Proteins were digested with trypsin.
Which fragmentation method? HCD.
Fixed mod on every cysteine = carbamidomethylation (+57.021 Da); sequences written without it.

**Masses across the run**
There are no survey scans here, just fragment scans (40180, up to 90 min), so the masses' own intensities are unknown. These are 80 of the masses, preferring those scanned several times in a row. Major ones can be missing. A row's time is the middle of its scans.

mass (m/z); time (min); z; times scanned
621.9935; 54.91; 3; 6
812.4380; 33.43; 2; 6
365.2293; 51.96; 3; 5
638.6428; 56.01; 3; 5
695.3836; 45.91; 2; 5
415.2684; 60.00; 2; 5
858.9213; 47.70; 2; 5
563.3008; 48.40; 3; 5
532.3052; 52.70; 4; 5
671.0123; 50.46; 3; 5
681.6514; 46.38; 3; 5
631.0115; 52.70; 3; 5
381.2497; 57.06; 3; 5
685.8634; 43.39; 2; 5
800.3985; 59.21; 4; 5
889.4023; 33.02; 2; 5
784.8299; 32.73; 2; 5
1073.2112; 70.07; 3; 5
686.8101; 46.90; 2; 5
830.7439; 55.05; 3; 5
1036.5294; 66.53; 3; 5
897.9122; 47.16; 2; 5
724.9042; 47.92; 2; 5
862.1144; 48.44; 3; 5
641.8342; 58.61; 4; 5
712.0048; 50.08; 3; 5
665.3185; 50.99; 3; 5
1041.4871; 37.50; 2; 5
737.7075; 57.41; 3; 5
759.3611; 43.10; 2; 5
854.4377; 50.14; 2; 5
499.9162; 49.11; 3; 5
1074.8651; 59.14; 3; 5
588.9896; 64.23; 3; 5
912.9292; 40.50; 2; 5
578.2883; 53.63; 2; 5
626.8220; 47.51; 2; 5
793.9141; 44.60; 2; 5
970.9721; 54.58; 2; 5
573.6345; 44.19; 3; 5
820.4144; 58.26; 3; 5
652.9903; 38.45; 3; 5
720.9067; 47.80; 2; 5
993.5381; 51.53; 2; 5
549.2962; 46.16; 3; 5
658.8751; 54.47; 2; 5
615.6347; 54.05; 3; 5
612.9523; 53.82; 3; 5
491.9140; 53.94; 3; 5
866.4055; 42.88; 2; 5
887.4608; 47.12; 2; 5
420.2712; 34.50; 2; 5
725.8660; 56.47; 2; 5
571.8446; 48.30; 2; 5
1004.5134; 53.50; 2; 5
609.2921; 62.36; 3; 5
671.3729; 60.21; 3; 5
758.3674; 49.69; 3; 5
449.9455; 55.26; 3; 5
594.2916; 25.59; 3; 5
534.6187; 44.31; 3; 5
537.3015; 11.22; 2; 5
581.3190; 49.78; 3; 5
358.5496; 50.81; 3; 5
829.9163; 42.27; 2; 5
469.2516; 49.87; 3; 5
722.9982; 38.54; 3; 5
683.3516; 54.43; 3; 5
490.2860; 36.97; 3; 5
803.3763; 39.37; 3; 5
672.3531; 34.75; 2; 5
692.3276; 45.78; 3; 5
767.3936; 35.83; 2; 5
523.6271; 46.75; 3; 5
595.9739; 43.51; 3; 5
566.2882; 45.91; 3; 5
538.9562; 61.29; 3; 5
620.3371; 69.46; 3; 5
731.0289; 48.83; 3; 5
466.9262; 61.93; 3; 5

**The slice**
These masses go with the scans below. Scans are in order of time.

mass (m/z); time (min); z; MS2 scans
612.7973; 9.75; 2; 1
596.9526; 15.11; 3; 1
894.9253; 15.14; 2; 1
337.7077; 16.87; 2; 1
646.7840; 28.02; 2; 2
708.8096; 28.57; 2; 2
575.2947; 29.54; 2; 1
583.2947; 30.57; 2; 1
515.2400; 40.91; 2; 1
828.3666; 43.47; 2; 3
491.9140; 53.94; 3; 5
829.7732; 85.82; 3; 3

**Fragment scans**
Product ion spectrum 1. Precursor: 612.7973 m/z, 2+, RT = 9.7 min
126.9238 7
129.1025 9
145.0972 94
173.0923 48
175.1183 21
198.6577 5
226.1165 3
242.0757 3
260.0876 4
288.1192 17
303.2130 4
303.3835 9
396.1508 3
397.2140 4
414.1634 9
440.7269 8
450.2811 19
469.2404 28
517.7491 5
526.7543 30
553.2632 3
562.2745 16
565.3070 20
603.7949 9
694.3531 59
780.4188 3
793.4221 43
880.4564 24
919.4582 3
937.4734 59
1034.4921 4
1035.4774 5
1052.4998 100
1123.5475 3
Putative IDs:
#1 TADGSVEDFKR [99%]
Assigned peaks:
145.0972,a2
173.0923,b2
175.1183,y1
242.0757,internal DGS-H2O
260.0876,internal DGS
288.1192,b3
303.2130,y2
397.2140,y6++
414.1634,b5-H2O
440.7269,y7++
450.2811,y3
469.2404,y8++
517.7491,y9-H2O++
526.7543,y9++
553.2632,y10-H2O++
562.2745,y10++
565.3070,y4
603.7949,parent-H2O++
694.3531,y5
793.4221,y6
880.4564,y7
919.4582,y8-H2O
937.4734,y8
1034.4921,y9-H2O
1035.4774,y9-NH3
1052.4998,y9
1123.5475,y10

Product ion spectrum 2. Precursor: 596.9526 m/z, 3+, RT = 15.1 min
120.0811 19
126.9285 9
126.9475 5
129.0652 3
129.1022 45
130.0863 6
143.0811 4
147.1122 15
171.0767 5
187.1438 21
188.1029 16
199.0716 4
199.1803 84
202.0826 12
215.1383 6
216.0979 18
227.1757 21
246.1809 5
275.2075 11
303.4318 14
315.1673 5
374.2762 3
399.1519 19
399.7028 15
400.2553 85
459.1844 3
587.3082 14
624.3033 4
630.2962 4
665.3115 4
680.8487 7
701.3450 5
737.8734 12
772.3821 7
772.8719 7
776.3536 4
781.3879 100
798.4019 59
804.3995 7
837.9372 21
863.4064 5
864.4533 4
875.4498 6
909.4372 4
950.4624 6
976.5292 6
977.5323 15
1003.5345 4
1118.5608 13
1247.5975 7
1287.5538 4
Putative IDs:
#1 NTDQKEFQPADDPGVK [99%]
Assigned peaks:
120.0811,imm. F
129.1022,y1-H2O
130.0863,y1-NH3
147.1122,y1
188.1029,a2
199.0716,b2-NH3
216.0979,b2
246.1809,y2
399.1519,internal PADD
399.7028,y8++
400.2553,y4
459.1844,b4
701.3450,y7
798.4019,y8
909.4372,y9-NH3

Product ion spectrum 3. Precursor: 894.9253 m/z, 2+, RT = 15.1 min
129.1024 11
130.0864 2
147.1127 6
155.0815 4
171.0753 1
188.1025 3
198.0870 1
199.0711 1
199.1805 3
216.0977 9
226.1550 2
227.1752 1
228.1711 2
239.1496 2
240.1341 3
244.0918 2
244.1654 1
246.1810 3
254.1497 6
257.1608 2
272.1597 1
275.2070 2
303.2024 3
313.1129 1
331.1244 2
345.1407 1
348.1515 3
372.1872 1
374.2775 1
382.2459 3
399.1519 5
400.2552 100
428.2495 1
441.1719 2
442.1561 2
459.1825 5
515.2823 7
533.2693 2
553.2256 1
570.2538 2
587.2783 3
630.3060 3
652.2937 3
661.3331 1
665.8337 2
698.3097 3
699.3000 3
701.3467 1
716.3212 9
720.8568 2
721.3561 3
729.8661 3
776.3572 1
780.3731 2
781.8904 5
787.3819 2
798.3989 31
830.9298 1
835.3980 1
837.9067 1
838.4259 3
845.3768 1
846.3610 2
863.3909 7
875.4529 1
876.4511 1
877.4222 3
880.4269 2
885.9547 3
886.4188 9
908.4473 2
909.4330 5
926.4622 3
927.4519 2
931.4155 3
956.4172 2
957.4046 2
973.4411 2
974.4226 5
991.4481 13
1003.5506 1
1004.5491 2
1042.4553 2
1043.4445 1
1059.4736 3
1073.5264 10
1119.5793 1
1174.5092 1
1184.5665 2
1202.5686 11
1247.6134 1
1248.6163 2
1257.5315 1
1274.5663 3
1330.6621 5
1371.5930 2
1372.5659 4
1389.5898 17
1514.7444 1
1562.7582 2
The same neutral mass as scan 2, in a different charge state and at about the same time. Recurring here: scan 2's b2, b4, y1, y2, y4, y7 and y8.
Putative IDs:
#1 NTDQKEFQPADDPGVK [99%]
Assigned peaks:
129.1024,y1-H2O
130.0864,y1-NH3
147.1127,y1
155.0815,internal PG
188.1025,a2
198.0870,b2-H2O
199.0711,b2-NH3
216.0977,b2
228.1711,y2-H2O
244.0918,internal DQ
246.1810,y2
254.1497,internal PGV
257.1608,internal QK
303.2024,y3
313.1129,b3-H2O
331.1244,b3
345.1407,internal TDQ
372.1872,internal DQK
382.2459,y4-H2O
399.1519,internal PADD
400.2552,y4
441.1719,b4-H2O
442.1561,b4-NH3
459.1825,b4
515.2823,y5
533.2693,internal QKEF
553.2256,internal PADDPG
570.2538,b5-NH3
587.2783,b5
630.3060,y6
665.8337,y12++
698.3097,b6-H2O
699.3000,b6-NH3
701.3467,y7
716.3212,b6
720.8568,y13-H2O++
721.3561,y13-NH3++
729.8661,y13++
787.3819,y14++
798.3989,y8
835.3980,a7
837.9067,y15++
845.3768,b7-H2O
846.3610,b7-NH3
863.3909,b7
908.4473,y9-H2O
909.4330,y9-NH3
926.4622,y9
973.4411,b8-H2O
974.4226,b8-NH3
991.4481,b8
1073.5264,y10
1184.5665,y11-H2O
1202.5686,y11
1257.5315,b11-NH3
1274.5663,b11
1330.6621,y12
1371.5930,b12-H2O
1372.5659,b12-NH3
1389.5898,b12

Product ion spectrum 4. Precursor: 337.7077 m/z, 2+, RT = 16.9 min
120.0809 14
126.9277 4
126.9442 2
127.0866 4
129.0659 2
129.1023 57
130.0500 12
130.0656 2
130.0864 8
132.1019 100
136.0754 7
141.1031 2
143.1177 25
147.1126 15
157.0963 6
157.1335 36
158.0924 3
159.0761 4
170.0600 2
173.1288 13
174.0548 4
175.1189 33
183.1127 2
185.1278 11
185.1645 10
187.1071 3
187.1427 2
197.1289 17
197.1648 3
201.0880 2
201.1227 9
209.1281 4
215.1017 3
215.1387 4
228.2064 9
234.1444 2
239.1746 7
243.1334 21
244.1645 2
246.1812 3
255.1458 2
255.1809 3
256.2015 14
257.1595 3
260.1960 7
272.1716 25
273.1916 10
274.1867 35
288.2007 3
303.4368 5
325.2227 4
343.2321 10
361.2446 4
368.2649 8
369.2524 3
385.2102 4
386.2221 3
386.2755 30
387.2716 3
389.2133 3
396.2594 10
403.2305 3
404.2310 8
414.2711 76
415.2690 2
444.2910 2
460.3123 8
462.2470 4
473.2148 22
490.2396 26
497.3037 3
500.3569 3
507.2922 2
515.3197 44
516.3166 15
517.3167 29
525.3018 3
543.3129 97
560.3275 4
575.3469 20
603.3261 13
Putative IDs: unknown

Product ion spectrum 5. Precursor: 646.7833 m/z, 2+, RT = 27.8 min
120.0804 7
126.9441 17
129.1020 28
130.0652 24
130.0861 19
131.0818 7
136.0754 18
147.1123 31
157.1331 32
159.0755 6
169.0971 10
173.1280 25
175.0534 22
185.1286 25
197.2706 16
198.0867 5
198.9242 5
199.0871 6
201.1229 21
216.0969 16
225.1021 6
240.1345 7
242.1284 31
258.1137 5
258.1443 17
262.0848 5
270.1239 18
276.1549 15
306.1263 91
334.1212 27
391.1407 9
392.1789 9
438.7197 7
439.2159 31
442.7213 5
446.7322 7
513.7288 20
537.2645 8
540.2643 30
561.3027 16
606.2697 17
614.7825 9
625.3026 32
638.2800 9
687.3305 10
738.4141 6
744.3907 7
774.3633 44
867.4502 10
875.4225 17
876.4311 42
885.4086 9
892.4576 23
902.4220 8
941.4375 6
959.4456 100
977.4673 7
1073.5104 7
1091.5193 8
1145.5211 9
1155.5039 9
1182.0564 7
Putative IDs:
#1 M(+15.99)WGQSFTYEK [99%]
Assigned peaks:
120.0804,imm. F
129.1020,y1-H2O
130.0861,y1-NH3
136.0754,imm. Y
147.1123,y1
198.0867,internal QS-H2O
216.0969,internal QS
258.1443,y2-H2O
270.1239,b2-CH4SO
276.1549,y2
306.1263,a2
334.1212,b2
391.1407,b3
439.2159,y3
540.2643,y4
614.7825,parent-CH4SO++
687.3305,y5
774.3633,y6
902.4220,y7
941.4375,y8-H2O
959.4456,y8
1145.5211,y9

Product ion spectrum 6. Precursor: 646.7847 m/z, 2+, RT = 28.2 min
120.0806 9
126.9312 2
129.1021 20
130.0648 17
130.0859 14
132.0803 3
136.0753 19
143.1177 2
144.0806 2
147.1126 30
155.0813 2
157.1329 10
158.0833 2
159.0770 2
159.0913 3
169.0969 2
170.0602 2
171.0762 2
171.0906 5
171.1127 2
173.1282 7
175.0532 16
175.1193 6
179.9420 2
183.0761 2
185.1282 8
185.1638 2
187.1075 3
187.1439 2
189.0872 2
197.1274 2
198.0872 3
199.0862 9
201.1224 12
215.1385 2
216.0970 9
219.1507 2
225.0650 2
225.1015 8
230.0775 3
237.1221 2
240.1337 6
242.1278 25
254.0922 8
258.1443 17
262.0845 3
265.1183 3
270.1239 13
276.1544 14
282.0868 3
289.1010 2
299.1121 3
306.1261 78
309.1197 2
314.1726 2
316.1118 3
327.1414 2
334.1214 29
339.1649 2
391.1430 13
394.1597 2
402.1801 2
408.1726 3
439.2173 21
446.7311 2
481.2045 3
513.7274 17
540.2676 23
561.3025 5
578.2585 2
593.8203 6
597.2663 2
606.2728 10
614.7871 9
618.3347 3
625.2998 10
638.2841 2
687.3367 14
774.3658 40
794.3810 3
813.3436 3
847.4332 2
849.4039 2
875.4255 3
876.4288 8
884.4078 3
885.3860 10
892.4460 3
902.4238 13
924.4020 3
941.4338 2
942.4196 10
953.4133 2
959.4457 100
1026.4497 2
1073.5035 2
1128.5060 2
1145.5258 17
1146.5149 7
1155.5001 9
The same precursor as scan 5 and at about the same time. Shared peaks include that scan's y2, y3, y4, y5, y6, y7, y8 and y9.
Putative IDs:
#1 M(+15.99)WGQSFTYEK [99%]
Assigned peaks:
120.0806,imm. F
129.1021,y1-H2O
130.0859,y1-NH3
136.0753,imm. Y
147.1126,y1
159.0913,imm. W
198.0872,internal QS-H2O
216.0970,internal QS
237.1221,internal TY-CO
258.1443,y2-H2O
265.1183,internal TY
270.1239,b2-CH4SO
276.1544,y2
306.1261,a2
316.1118,b2-H2O
334.1214,b2
391.1430,b3
394.1597,internal TYE
439.2173,y3
540.2676,y4
614.7871,parent-CH4SO++
687.3367,y5
774.3658,y6
884.4078,y7-H2O
902.4238,y7
941.4338,y8-H2O
942.4196,y8-NH3
953.4133,b8-CH4SO
959.4457,y8
1128.5060,y9-NH3
1145.5258,y9

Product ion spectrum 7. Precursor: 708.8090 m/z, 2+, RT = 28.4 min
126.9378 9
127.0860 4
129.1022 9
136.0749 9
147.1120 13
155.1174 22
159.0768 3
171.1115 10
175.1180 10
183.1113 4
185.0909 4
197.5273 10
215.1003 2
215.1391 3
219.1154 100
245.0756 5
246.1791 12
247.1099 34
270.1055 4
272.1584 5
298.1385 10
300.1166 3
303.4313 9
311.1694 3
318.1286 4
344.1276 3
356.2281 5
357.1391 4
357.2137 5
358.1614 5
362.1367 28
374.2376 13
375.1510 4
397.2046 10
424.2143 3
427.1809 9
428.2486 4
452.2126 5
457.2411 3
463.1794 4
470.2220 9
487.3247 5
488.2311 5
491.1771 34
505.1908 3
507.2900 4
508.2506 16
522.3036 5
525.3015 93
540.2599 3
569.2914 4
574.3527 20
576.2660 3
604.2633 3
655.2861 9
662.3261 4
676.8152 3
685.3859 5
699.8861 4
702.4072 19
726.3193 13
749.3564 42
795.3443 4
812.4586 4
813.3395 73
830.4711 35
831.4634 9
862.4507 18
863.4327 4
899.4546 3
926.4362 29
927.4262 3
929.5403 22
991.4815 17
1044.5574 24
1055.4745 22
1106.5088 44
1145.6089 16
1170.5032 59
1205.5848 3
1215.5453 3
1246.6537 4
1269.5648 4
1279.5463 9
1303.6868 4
Putative IDs:
#1 M(+15.99)VDEISAM(+15.99)GFER [99%]
Assigned peaks:
175.1180,y1
183.1113,b2-CH4SO
219.1154,a2
247.1099,b2
298.1385,b3-CH4SO
344.1276,b3-H2O
358.1614,internal DEI
362.1367,b3
427.1809,b4-CH4SO
491.1771,b4
508.2506,y4
540.2599,b5-CH4SO
576.2660,a5
604.2633,b5
655.2861,y5
662.3261,y6-CH4SO
726.3193,y6
749.3564,y7-CH4SO
795.3443,y7-H2O
926.4362,y8
991.4815,y9-CH4SO
1055.4745,y9
1106.5088,y10-CH4SO
1170.5032,y10
1269.5648,y11
Likely also present: LGTTDVQQSIQVK [z=2] - y1 147.1120, b2 171.1115, y2 246.1791, b3 272.1584, y3 374.2376, y4 487.3247, b5 488.2311, y5 574.3527, y6 702.4072, y7 830.4711, y8 929.5403, y9 1044.5574, y10 1145.6089, y11 1246.6537, y12 1303.6868

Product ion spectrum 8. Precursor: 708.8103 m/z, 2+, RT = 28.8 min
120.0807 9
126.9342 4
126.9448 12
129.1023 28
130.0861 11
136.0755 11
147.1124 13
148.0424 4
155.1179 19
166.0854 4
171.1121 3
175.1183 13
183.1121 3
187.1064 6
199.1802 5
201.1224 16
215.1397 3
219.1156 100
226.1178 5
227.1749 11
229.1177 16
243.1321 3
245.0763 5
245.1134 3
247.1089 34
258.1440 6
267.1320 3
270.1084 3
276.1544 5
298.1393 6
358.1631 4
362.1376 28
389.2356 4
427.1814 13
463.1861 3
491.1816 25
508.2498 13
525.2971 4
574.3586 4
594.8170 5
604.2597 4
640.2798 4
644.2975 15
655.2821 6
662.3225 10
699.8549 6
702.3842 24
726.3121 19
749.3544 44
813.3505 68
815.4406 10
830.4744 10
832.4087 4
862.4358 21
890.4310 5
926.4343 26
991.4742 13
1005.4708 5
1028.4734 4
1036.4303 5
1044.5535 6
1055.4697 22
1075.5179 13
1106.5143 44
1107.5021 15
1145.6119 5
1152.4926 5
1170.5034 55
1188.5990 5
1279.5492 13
Same precursor as scan 7 and at about the same time. Shared peaks include that scan's b5, y1, y4, y5, y6, y8, y9 and y10.
Putative IDs:
#1 M(+15.99)VDEISAM(+15.99)GFER [99%]
Assigned peaks:
120.0807,imm. F
175.1183,y1
183.1121,b2-CH4SO
201.1224,internal IS
215.1397,internal EI-CO
219.1156,a2
243.1321,internal EI
245.0763,internal DE
247.1089,b2
298.1393,b3-CH4SO
362.1376,b3
427.1814,b4-CH4SO
463.1861,a4
491.1816,b4
508.2498,y4
604.2597,b5
655.2821,y5
662.3225,y6-CH4SO
726.3121,y6
749.3544,y7-CH4SO
813.3505,y7
862.4358,y8-CH4SO
926.4343,y8
991.4742,y9-CH4SO
1055.4697,y9
1152.4926,y10-H2O
1170.5034,y10

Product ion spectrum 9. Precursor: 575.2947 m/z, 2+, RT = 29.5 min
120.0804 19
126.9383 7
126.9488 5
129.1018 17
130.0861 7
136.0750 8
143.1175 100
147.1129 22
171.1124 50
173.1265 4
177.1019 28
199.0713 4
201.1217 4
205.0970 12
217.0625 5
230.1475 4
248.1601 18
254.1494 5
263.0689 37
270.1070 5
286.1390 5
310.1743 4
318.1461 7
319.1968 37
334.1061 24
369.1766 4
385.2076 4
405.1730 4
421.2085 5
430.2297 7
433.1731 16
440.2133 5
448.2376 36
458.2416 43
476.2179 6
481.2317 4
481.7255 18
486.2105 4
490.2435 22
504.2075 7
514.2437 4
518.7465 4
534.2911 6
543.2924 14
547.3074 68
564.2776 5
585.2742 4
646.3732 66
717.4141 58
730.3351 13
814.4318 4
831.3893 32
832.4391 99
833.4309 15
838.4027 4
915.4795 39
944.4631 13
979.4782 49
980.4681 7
Putative IDs:
#1 GLM(+15.99)DAVVEATK [99%]
Assigned peaks:
129.1018,y1-H2O
130.0861,y1-NH3
143.1175,a2
147.1129,y1
171.1124,b2
230.1475,y2-H2O
248.1601,y2
254.1494,b3-CH4SO
263.0689,internal M(+15.99)D
286.1390,internal DAV
318.1461,b3
319.1968,y3
334.1061,internal M(+15.99)DA
369.1766,b4-CH4SO
385.2076,internal DAVV
430.2297,y4-H2O
433.1731,b4
440.2133,b5-CH4SO
448.2376,y4
458.2416,y9-CH4SO++
476.2179,a5
481.2317,y9-H2O++
481.7255,y9-NH3++
490.2435,y9++
504.2075,b5
543.2924,parent-CH4SO++
547.3074,y5
585.2742,b6-H2O
646.3732,y6
717.4141,y7
814.4318,y8-H2O
831.3893,b8
832.4391,y8
915.4795,y9-CH4SO
979.4782,y9

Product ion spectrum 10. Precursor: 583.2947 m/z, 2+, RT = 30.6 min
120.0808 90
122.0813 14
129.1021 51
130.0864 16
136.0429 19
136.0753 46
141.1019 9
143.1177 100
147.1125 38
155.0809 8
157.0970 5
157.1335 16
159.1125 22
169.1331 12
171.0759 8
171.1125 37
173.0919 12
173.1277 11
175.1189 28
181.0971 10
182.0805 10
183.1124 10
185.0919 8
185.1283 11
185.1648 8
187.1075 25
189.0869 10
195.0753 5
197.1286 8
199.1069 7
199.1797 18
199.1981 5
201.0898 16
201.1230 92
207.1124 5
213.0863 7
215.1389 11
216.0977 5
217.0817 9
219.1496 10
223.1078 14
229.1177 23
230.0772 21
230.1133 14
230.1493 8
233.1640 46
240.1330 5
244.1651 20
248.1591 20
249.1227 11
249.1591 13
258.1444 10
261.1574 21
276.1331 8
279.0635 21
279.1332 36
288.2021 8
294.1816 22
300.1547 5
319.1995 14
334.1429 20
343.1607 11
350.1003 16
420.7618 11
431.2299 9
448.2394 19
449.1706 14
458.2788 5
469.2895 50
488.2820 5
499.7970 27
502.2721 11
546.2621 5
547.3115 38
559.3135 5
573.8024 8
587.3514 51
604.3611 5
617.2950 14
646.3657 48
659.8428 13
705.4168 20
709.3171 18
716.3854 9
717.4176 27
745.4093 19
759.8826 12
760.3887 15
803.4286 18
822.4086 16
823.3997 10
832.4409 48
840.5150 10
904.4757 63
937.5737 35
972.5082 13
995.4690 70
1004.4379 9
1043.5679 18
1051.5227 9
Against scan 9, the neutral mass is about 16.00 Da heavier. Recurring here: that scan's b2, y1, y2, y3, y4, y5, y7 and y8. Shifted by that mass: scan 9's b3 to 334.1429, b4 to 449.1706, y9 to 995.4690.
Putative IDs:
#1 GLM(+31.99)DAVVEATK [90%]
Assigned peaks:
129.1021,y1-H2O
130.0864,y1-NH3
143.1177,a2
147.1125,y1
171.1125,b2
230.1493,y2-H2O
248.1591,y2
300.1547,internal VEA
319.1995,y3
334.1429,b3
350.1003,internal M(+31.99)DA
448.2394,y4
449.1706,b4
546.2621,y10-NH3++
547.3115,y5
717.4176,y7
832.4409,y8
995.4690,y9

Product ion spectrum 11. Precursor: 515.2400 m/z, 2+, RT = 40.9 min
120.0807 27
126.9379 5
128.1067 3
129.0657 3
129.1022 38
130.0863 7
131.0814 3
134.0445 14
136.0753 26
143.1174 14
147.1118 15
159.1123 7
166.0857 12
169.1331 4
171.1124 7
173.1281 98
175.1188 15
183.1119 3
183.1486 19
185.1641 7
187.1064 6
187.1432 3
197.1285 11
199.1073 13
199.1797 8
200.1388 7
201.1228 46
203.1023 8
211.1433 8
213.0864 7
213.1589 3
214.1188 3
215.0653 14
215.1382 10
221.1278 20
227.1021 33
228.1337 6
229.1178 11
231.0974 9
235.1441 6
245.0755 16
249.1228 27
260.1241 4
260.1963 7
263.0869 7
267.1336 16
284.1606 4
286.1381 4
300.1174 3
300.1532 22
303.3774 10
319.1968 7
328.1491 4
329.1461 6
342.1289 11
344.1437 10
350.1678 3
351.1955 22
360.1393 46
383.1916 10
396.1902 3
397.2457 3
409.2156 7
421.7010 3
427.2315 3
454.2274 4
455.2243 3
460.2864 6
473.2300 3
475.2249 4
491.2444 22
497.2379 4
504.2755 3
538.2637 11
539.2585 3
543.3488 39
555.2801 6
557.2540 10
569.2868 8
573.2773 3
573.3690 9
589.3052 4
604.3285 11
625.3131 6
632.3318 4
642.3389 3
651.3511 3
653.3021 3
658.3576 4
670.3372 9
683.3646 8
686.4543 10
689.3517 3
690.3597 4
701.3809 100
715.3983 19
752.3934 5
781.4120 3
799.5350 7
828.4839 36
Putative IDs:
#1 LDDVNLPED [85%]
Assigned peaks:
134.0445,y1
201.1228,a2
229.1178,b2
245.0755,y2-H2O
263.0869,y2
342.1289,y3-H2O
344.1437,b3
360.1393,y3
557.2540,b5
670.3372,b6

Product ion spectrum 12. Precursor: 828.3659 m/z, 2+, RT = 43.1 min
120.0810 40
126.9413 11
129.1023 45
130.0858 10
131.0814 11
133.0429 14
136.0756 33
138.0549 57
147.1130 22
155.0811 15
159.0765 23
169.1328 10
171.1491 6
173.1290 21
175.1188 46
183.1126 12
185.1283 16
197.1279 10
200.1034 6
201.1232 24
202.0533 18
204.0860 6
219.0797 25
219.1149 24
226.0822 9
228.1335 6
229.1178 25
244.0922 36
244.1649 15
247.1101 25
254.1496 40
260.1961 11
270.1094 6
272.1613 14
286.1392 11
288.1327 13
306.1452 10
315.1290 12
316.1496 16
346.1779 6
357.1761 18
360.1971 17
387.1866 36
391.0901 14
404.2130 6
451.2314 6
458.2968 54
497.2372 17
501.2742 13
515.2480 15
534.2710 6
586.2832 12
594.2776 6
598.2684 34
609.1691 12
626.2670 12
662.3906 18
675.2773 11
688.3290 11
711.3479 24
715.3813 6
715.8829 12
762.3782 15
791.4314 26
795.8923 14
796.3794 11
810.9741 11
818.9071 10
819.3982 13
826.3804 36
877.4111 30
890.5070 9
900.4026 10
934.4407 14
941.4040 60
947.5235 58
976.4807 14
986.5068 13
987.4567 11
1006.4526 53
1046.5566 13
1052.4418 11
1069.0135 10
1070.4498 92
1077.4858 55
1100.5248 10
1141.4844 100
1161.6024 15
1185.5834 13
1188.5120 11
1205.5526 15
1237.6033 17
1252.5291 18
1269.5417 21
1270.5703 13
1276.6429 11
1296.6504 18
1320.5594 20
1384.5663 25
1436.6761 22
Putative IDs:
#1 ASLDQAEDDIM(+15.99)M(+31.99)LR [90%]
Assigned peaks:
131.0814,a2
159.0765,b2
175.1188,y1
244.1649,a3
254.1496,b3-H2O
272.1613,b3
315.1290,internal DQA
316.1496,internal SLD
357.1761,internal LDQ
387.1866,b4
451.2314,y3
497.2372,b5-H2O
515.2480,b5
534.2710,y4-CH4SO
586.2832,b6
598.2684,y4
626.2670,y10-H2O++
711.3479,y5
762.3782,y6-CH4SO
826.3804,y6
877.4111,y7-CH4SO
941.4040,y7
1006.4526,y8-CH4SO
1052.4418,y8-H2O
1070.4498,y8
1077.4858,y9-CH4SO
1141.4844,y9
1205.5526,y10-CH4SO
1252.5291,y10-NH3
1269.5417,y10
1384.5663,y11

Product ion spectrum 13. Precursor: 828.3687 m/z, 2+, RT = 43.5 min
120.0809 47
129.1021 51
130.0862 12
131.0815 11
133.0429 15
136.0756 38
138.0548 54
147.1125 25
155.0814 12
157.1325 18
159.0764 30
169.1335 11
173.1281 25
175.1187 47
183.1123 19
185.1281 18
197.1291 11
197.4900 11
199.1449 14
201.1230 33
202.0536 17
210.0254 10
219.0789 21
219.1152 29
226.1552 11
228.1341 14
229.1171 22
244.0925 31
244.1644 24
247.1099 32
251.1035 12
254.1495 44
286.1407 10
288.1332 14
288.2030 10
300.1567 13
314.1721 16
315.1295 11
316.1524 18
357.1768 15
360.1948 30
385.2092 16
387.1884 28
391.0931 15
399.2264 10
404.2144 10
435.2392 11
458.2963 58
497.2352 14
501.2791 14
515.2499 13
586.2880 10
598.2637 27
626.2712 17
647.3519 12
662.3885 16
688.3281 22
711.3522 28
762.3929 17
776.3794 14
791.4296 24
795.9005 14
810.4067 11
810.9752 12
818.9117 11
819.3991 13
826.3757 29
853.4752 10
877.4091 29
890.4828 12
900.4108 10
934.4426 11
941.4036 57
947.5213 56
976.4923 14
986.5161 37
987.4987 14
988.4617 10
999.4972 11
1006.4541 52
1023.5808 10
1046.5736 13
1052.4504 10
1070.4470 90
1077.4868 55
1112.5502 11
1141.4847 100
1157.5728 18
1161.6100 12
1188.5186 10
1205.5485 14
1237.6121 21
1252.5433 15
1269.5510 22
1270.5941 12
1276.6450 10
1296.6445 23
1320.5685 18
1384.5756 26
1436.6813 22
Same precursor as scan 12 and at about the same time. A modification may sit on another residue here, which would move the fragments between the two sites. The peaks in common include that scan's y4, y5, y6, y7, y8, y9, y10 and y11.
Putative IDs:
#1 ASLDQAEDDIM(+31.99)M(+15.99)LR [90%]
Assigned peaks:
131.0815,a2
159.0764,b2
175.1187,y1
244.1644,a3
254.1495,b3-H2O
288.2030,y2
315.1295,internal DQA
316.1524,internal SLD
357.1768,internal LDQ
387.1884,b4
435.2392,y3
497.2352,b5-H2O
515.2499,b5
586.2880,b6
598.2637,y4
626.2712,y10-H2O++
647.3519,y5-CH4SO
711.3522,y5
826.3757,y6
877.4091,y7-CH4SO
941.4036,y7
1006.4541,y8-CH4SO
1052.4504,y8-H2O
1070.4470,y8
1077.4868,y9-CH4SO
1141.4847,y9
1205.5485,y10-CH4SO
1269.5510,y10
1320.5685,y11-CH4SO
1384.5756,y11

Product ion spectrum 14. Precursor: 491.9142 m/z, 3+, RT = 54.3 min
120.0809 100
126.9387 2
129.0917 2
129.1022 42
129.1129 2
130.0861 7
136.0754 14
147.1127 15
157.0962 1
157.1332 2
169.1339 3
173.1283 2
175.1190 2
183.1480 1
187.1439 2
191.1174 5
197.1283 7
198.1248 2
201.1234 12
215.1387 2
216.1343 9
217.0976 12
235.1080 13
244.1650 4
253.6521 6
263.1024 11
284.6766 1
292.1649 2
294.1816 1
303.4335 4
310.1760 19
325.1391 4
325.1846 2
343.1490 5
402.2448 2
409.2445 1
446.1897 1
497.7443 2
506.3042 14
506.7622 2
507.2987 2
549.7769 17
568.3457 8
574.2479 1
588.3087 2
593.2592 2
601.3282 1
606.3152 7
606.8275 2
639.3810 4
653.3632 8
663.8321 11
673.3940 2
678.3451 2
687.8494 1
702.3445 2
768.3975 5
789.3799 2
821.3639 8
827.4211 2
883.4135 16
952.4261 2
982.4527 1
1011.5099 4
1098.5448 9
Putative IDs:
#1 FDISKDDFPVYK [99%]
Assigned peaks:
120.0809,imm. F
129.1022,y1-H2O
130.0861,y1-NH3
136.0754,imm. Y
147.1127,y1
169.1339,internal PV-CO
173.1283,internal IS-CO
197.1283,internal PV
198.1248,internal SK-H2O
201.1234,internal IS
216.1343,internal SK
235.1080,a2
253.6521,y4++
263.1024,b2
292.1649,y2-H2O
310.1760,y2
409.2445,y3
446.1897,internal SKDD
497.7443,y8-NH3++
549.7769,y9++
606.3152,y10++
653.3632,y5
663.8321,y11++
768.3975,y6
821.3639,b7
883.4135,y7
1011.5099,y8
1098.5448,y9

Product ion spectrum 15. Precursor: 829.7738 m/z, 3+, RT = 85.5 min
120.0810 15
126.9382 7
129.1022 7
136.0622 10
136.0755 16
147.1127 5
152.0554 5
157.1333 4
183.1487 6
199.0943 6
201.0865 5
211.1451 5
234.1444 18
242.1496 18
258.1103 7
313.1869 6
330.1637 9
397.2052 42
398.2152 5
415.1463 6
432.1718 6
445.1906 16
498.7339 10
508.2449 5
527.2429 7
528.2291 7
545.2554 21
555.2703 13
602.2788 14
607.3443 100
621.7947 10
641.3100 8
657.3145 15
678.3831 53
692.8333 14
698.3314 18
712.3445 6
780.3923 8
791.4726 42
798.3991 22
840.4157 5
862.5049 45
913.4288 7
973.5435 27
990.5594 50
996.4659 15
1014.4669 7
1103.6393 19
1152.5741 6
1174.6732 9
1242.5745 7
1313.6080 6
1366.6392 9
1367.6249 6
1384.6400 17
Putative IDs:
#1 QSSELGPVDTLDAAIQALAPIYSK [99%]
Assigned peaks:
129.1022,y1-H2O
136.0755,imm. Y
147.1127,y1
183.1487,internal PI-CO
211.1451,internal PI
234.1444,y2
242.1496,internal IQ
258.1103,internal DAA
313.1869,internal AIQ
330.1637,internal SEL
397.2052,y3
415.1463,b4-NH3
432.1718,b4
445.1906,internal DTLD
527.2429,b5-H2O
528.2291,b5-NH3
545.2554,b5
602.2788,b6
607.3443,y5
641.3100,internal PVDTLD
678.3831,y6
780.3923,b8-H2O
791.4726,y7
798.3991,b8
862.5049,y8
913.4288,b9
973.5435,y9-NH3
990.5594,y9
996.4659,b10-H2O
1014.4669,b10
1103.6393,y10
1174.6732,y11
1242.5745,b12
1313.6080,b13
1366.6392,b14-H2O
1367.6249,b14-NH3
1384.6400,b14

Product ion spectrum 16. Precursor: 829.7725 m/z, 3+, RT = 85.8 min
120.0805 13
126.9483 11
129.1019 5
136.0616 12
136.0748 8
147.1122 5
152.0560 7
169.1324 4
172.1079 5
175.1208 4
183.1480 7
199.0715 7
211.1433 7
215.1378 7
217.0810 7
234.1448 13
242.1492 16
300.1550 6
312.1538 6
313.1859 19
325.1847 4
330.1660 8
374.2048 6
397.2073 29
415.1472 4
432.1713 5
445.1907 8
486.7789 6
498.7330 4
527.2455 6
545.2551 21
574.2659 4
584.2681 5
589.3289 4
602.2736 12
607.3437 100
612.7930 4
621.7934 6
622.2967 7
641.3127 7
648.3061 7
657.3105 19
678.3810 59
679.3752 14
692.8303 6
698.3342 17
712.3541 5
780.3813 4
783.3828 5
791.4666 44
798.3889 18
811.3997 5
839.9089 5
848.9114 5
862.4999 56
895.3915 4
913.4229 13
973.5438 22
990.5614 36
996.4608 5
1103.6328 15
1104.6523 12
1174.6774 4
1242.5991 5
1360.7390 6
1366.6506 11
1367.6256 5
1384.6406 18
Same precursor as scan 15 and at about the same time. The peaks in common include that scan's y3, y5, y6, y7, y8, y9, y10 and y11.
Putative IDs:
#1 QSSELGPVDTLDAAIQALAPIYSK [99%]
Assigned peaks:
129.1019,y1-H2O
136.0748,imm. Y
147.1122,y1
183.1480,internal PI-CO
199.0715,b2-NH3
211.1433,internal PI
215.1378,internal TL
217.0810,internal SE
234.1448,y2
242.1492,internal IQ
300.1550,internal ELG
312.1538,internal PVD
313.1859,internal AIQ
330.1660,internal SEL
374.2048,internal PIY
397.2073,y3
415.1472,b4-NH3
432.1713,b4
445.1907,internal DTLD
486.7789,y9-H2O++
527.2455,b5-H2O
545.2551,b5
584.2681,b6-H2O
589.3289,y5-H2O
602.2736,b6
607.3437,y5
641.3127,internal PVDTLD
678.3810,y6
780.3813,b8-H2O
791.4666,y7
798.3889,b8
862.4999,y8
913.4229,b9
973.5438,y9-NH3
990.5614,y9
996.4608,b10-H2O
1103.6328,y10
1174.6774,y11
1360.7390,y13
1366.6506,b14-H2O
1367.6256,b14-NH3
1384.6406,b14

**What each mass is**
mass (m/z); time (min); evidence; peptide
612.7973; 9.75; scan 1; TADGSVEDFKR
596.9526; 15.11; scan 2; NTDQKEFQPADDPGVK
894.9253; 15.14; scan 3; NTDQKEFQPADDPGVK
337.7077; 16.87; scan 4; unlabelled
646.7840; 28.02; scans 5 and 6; M(+15.99)WGQSFTYEK
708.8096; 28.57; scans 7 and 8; M(+15.99)VDEISAM(+15.99)GFER
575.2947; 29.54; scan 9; GLM(+15.99)DAVVEATK
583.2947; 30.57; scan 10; GLM(+31.99)DAVVEATK
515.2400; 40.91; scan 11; LDDVNLPED
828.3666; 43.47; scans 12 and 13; ASLDQAEDDIM(+31.99)M(+15.99)LR
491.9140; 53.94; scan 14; FDISKDDFPVYK
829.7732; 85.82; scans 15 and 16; QSSELGPVDTLDAAIQALAPIYSK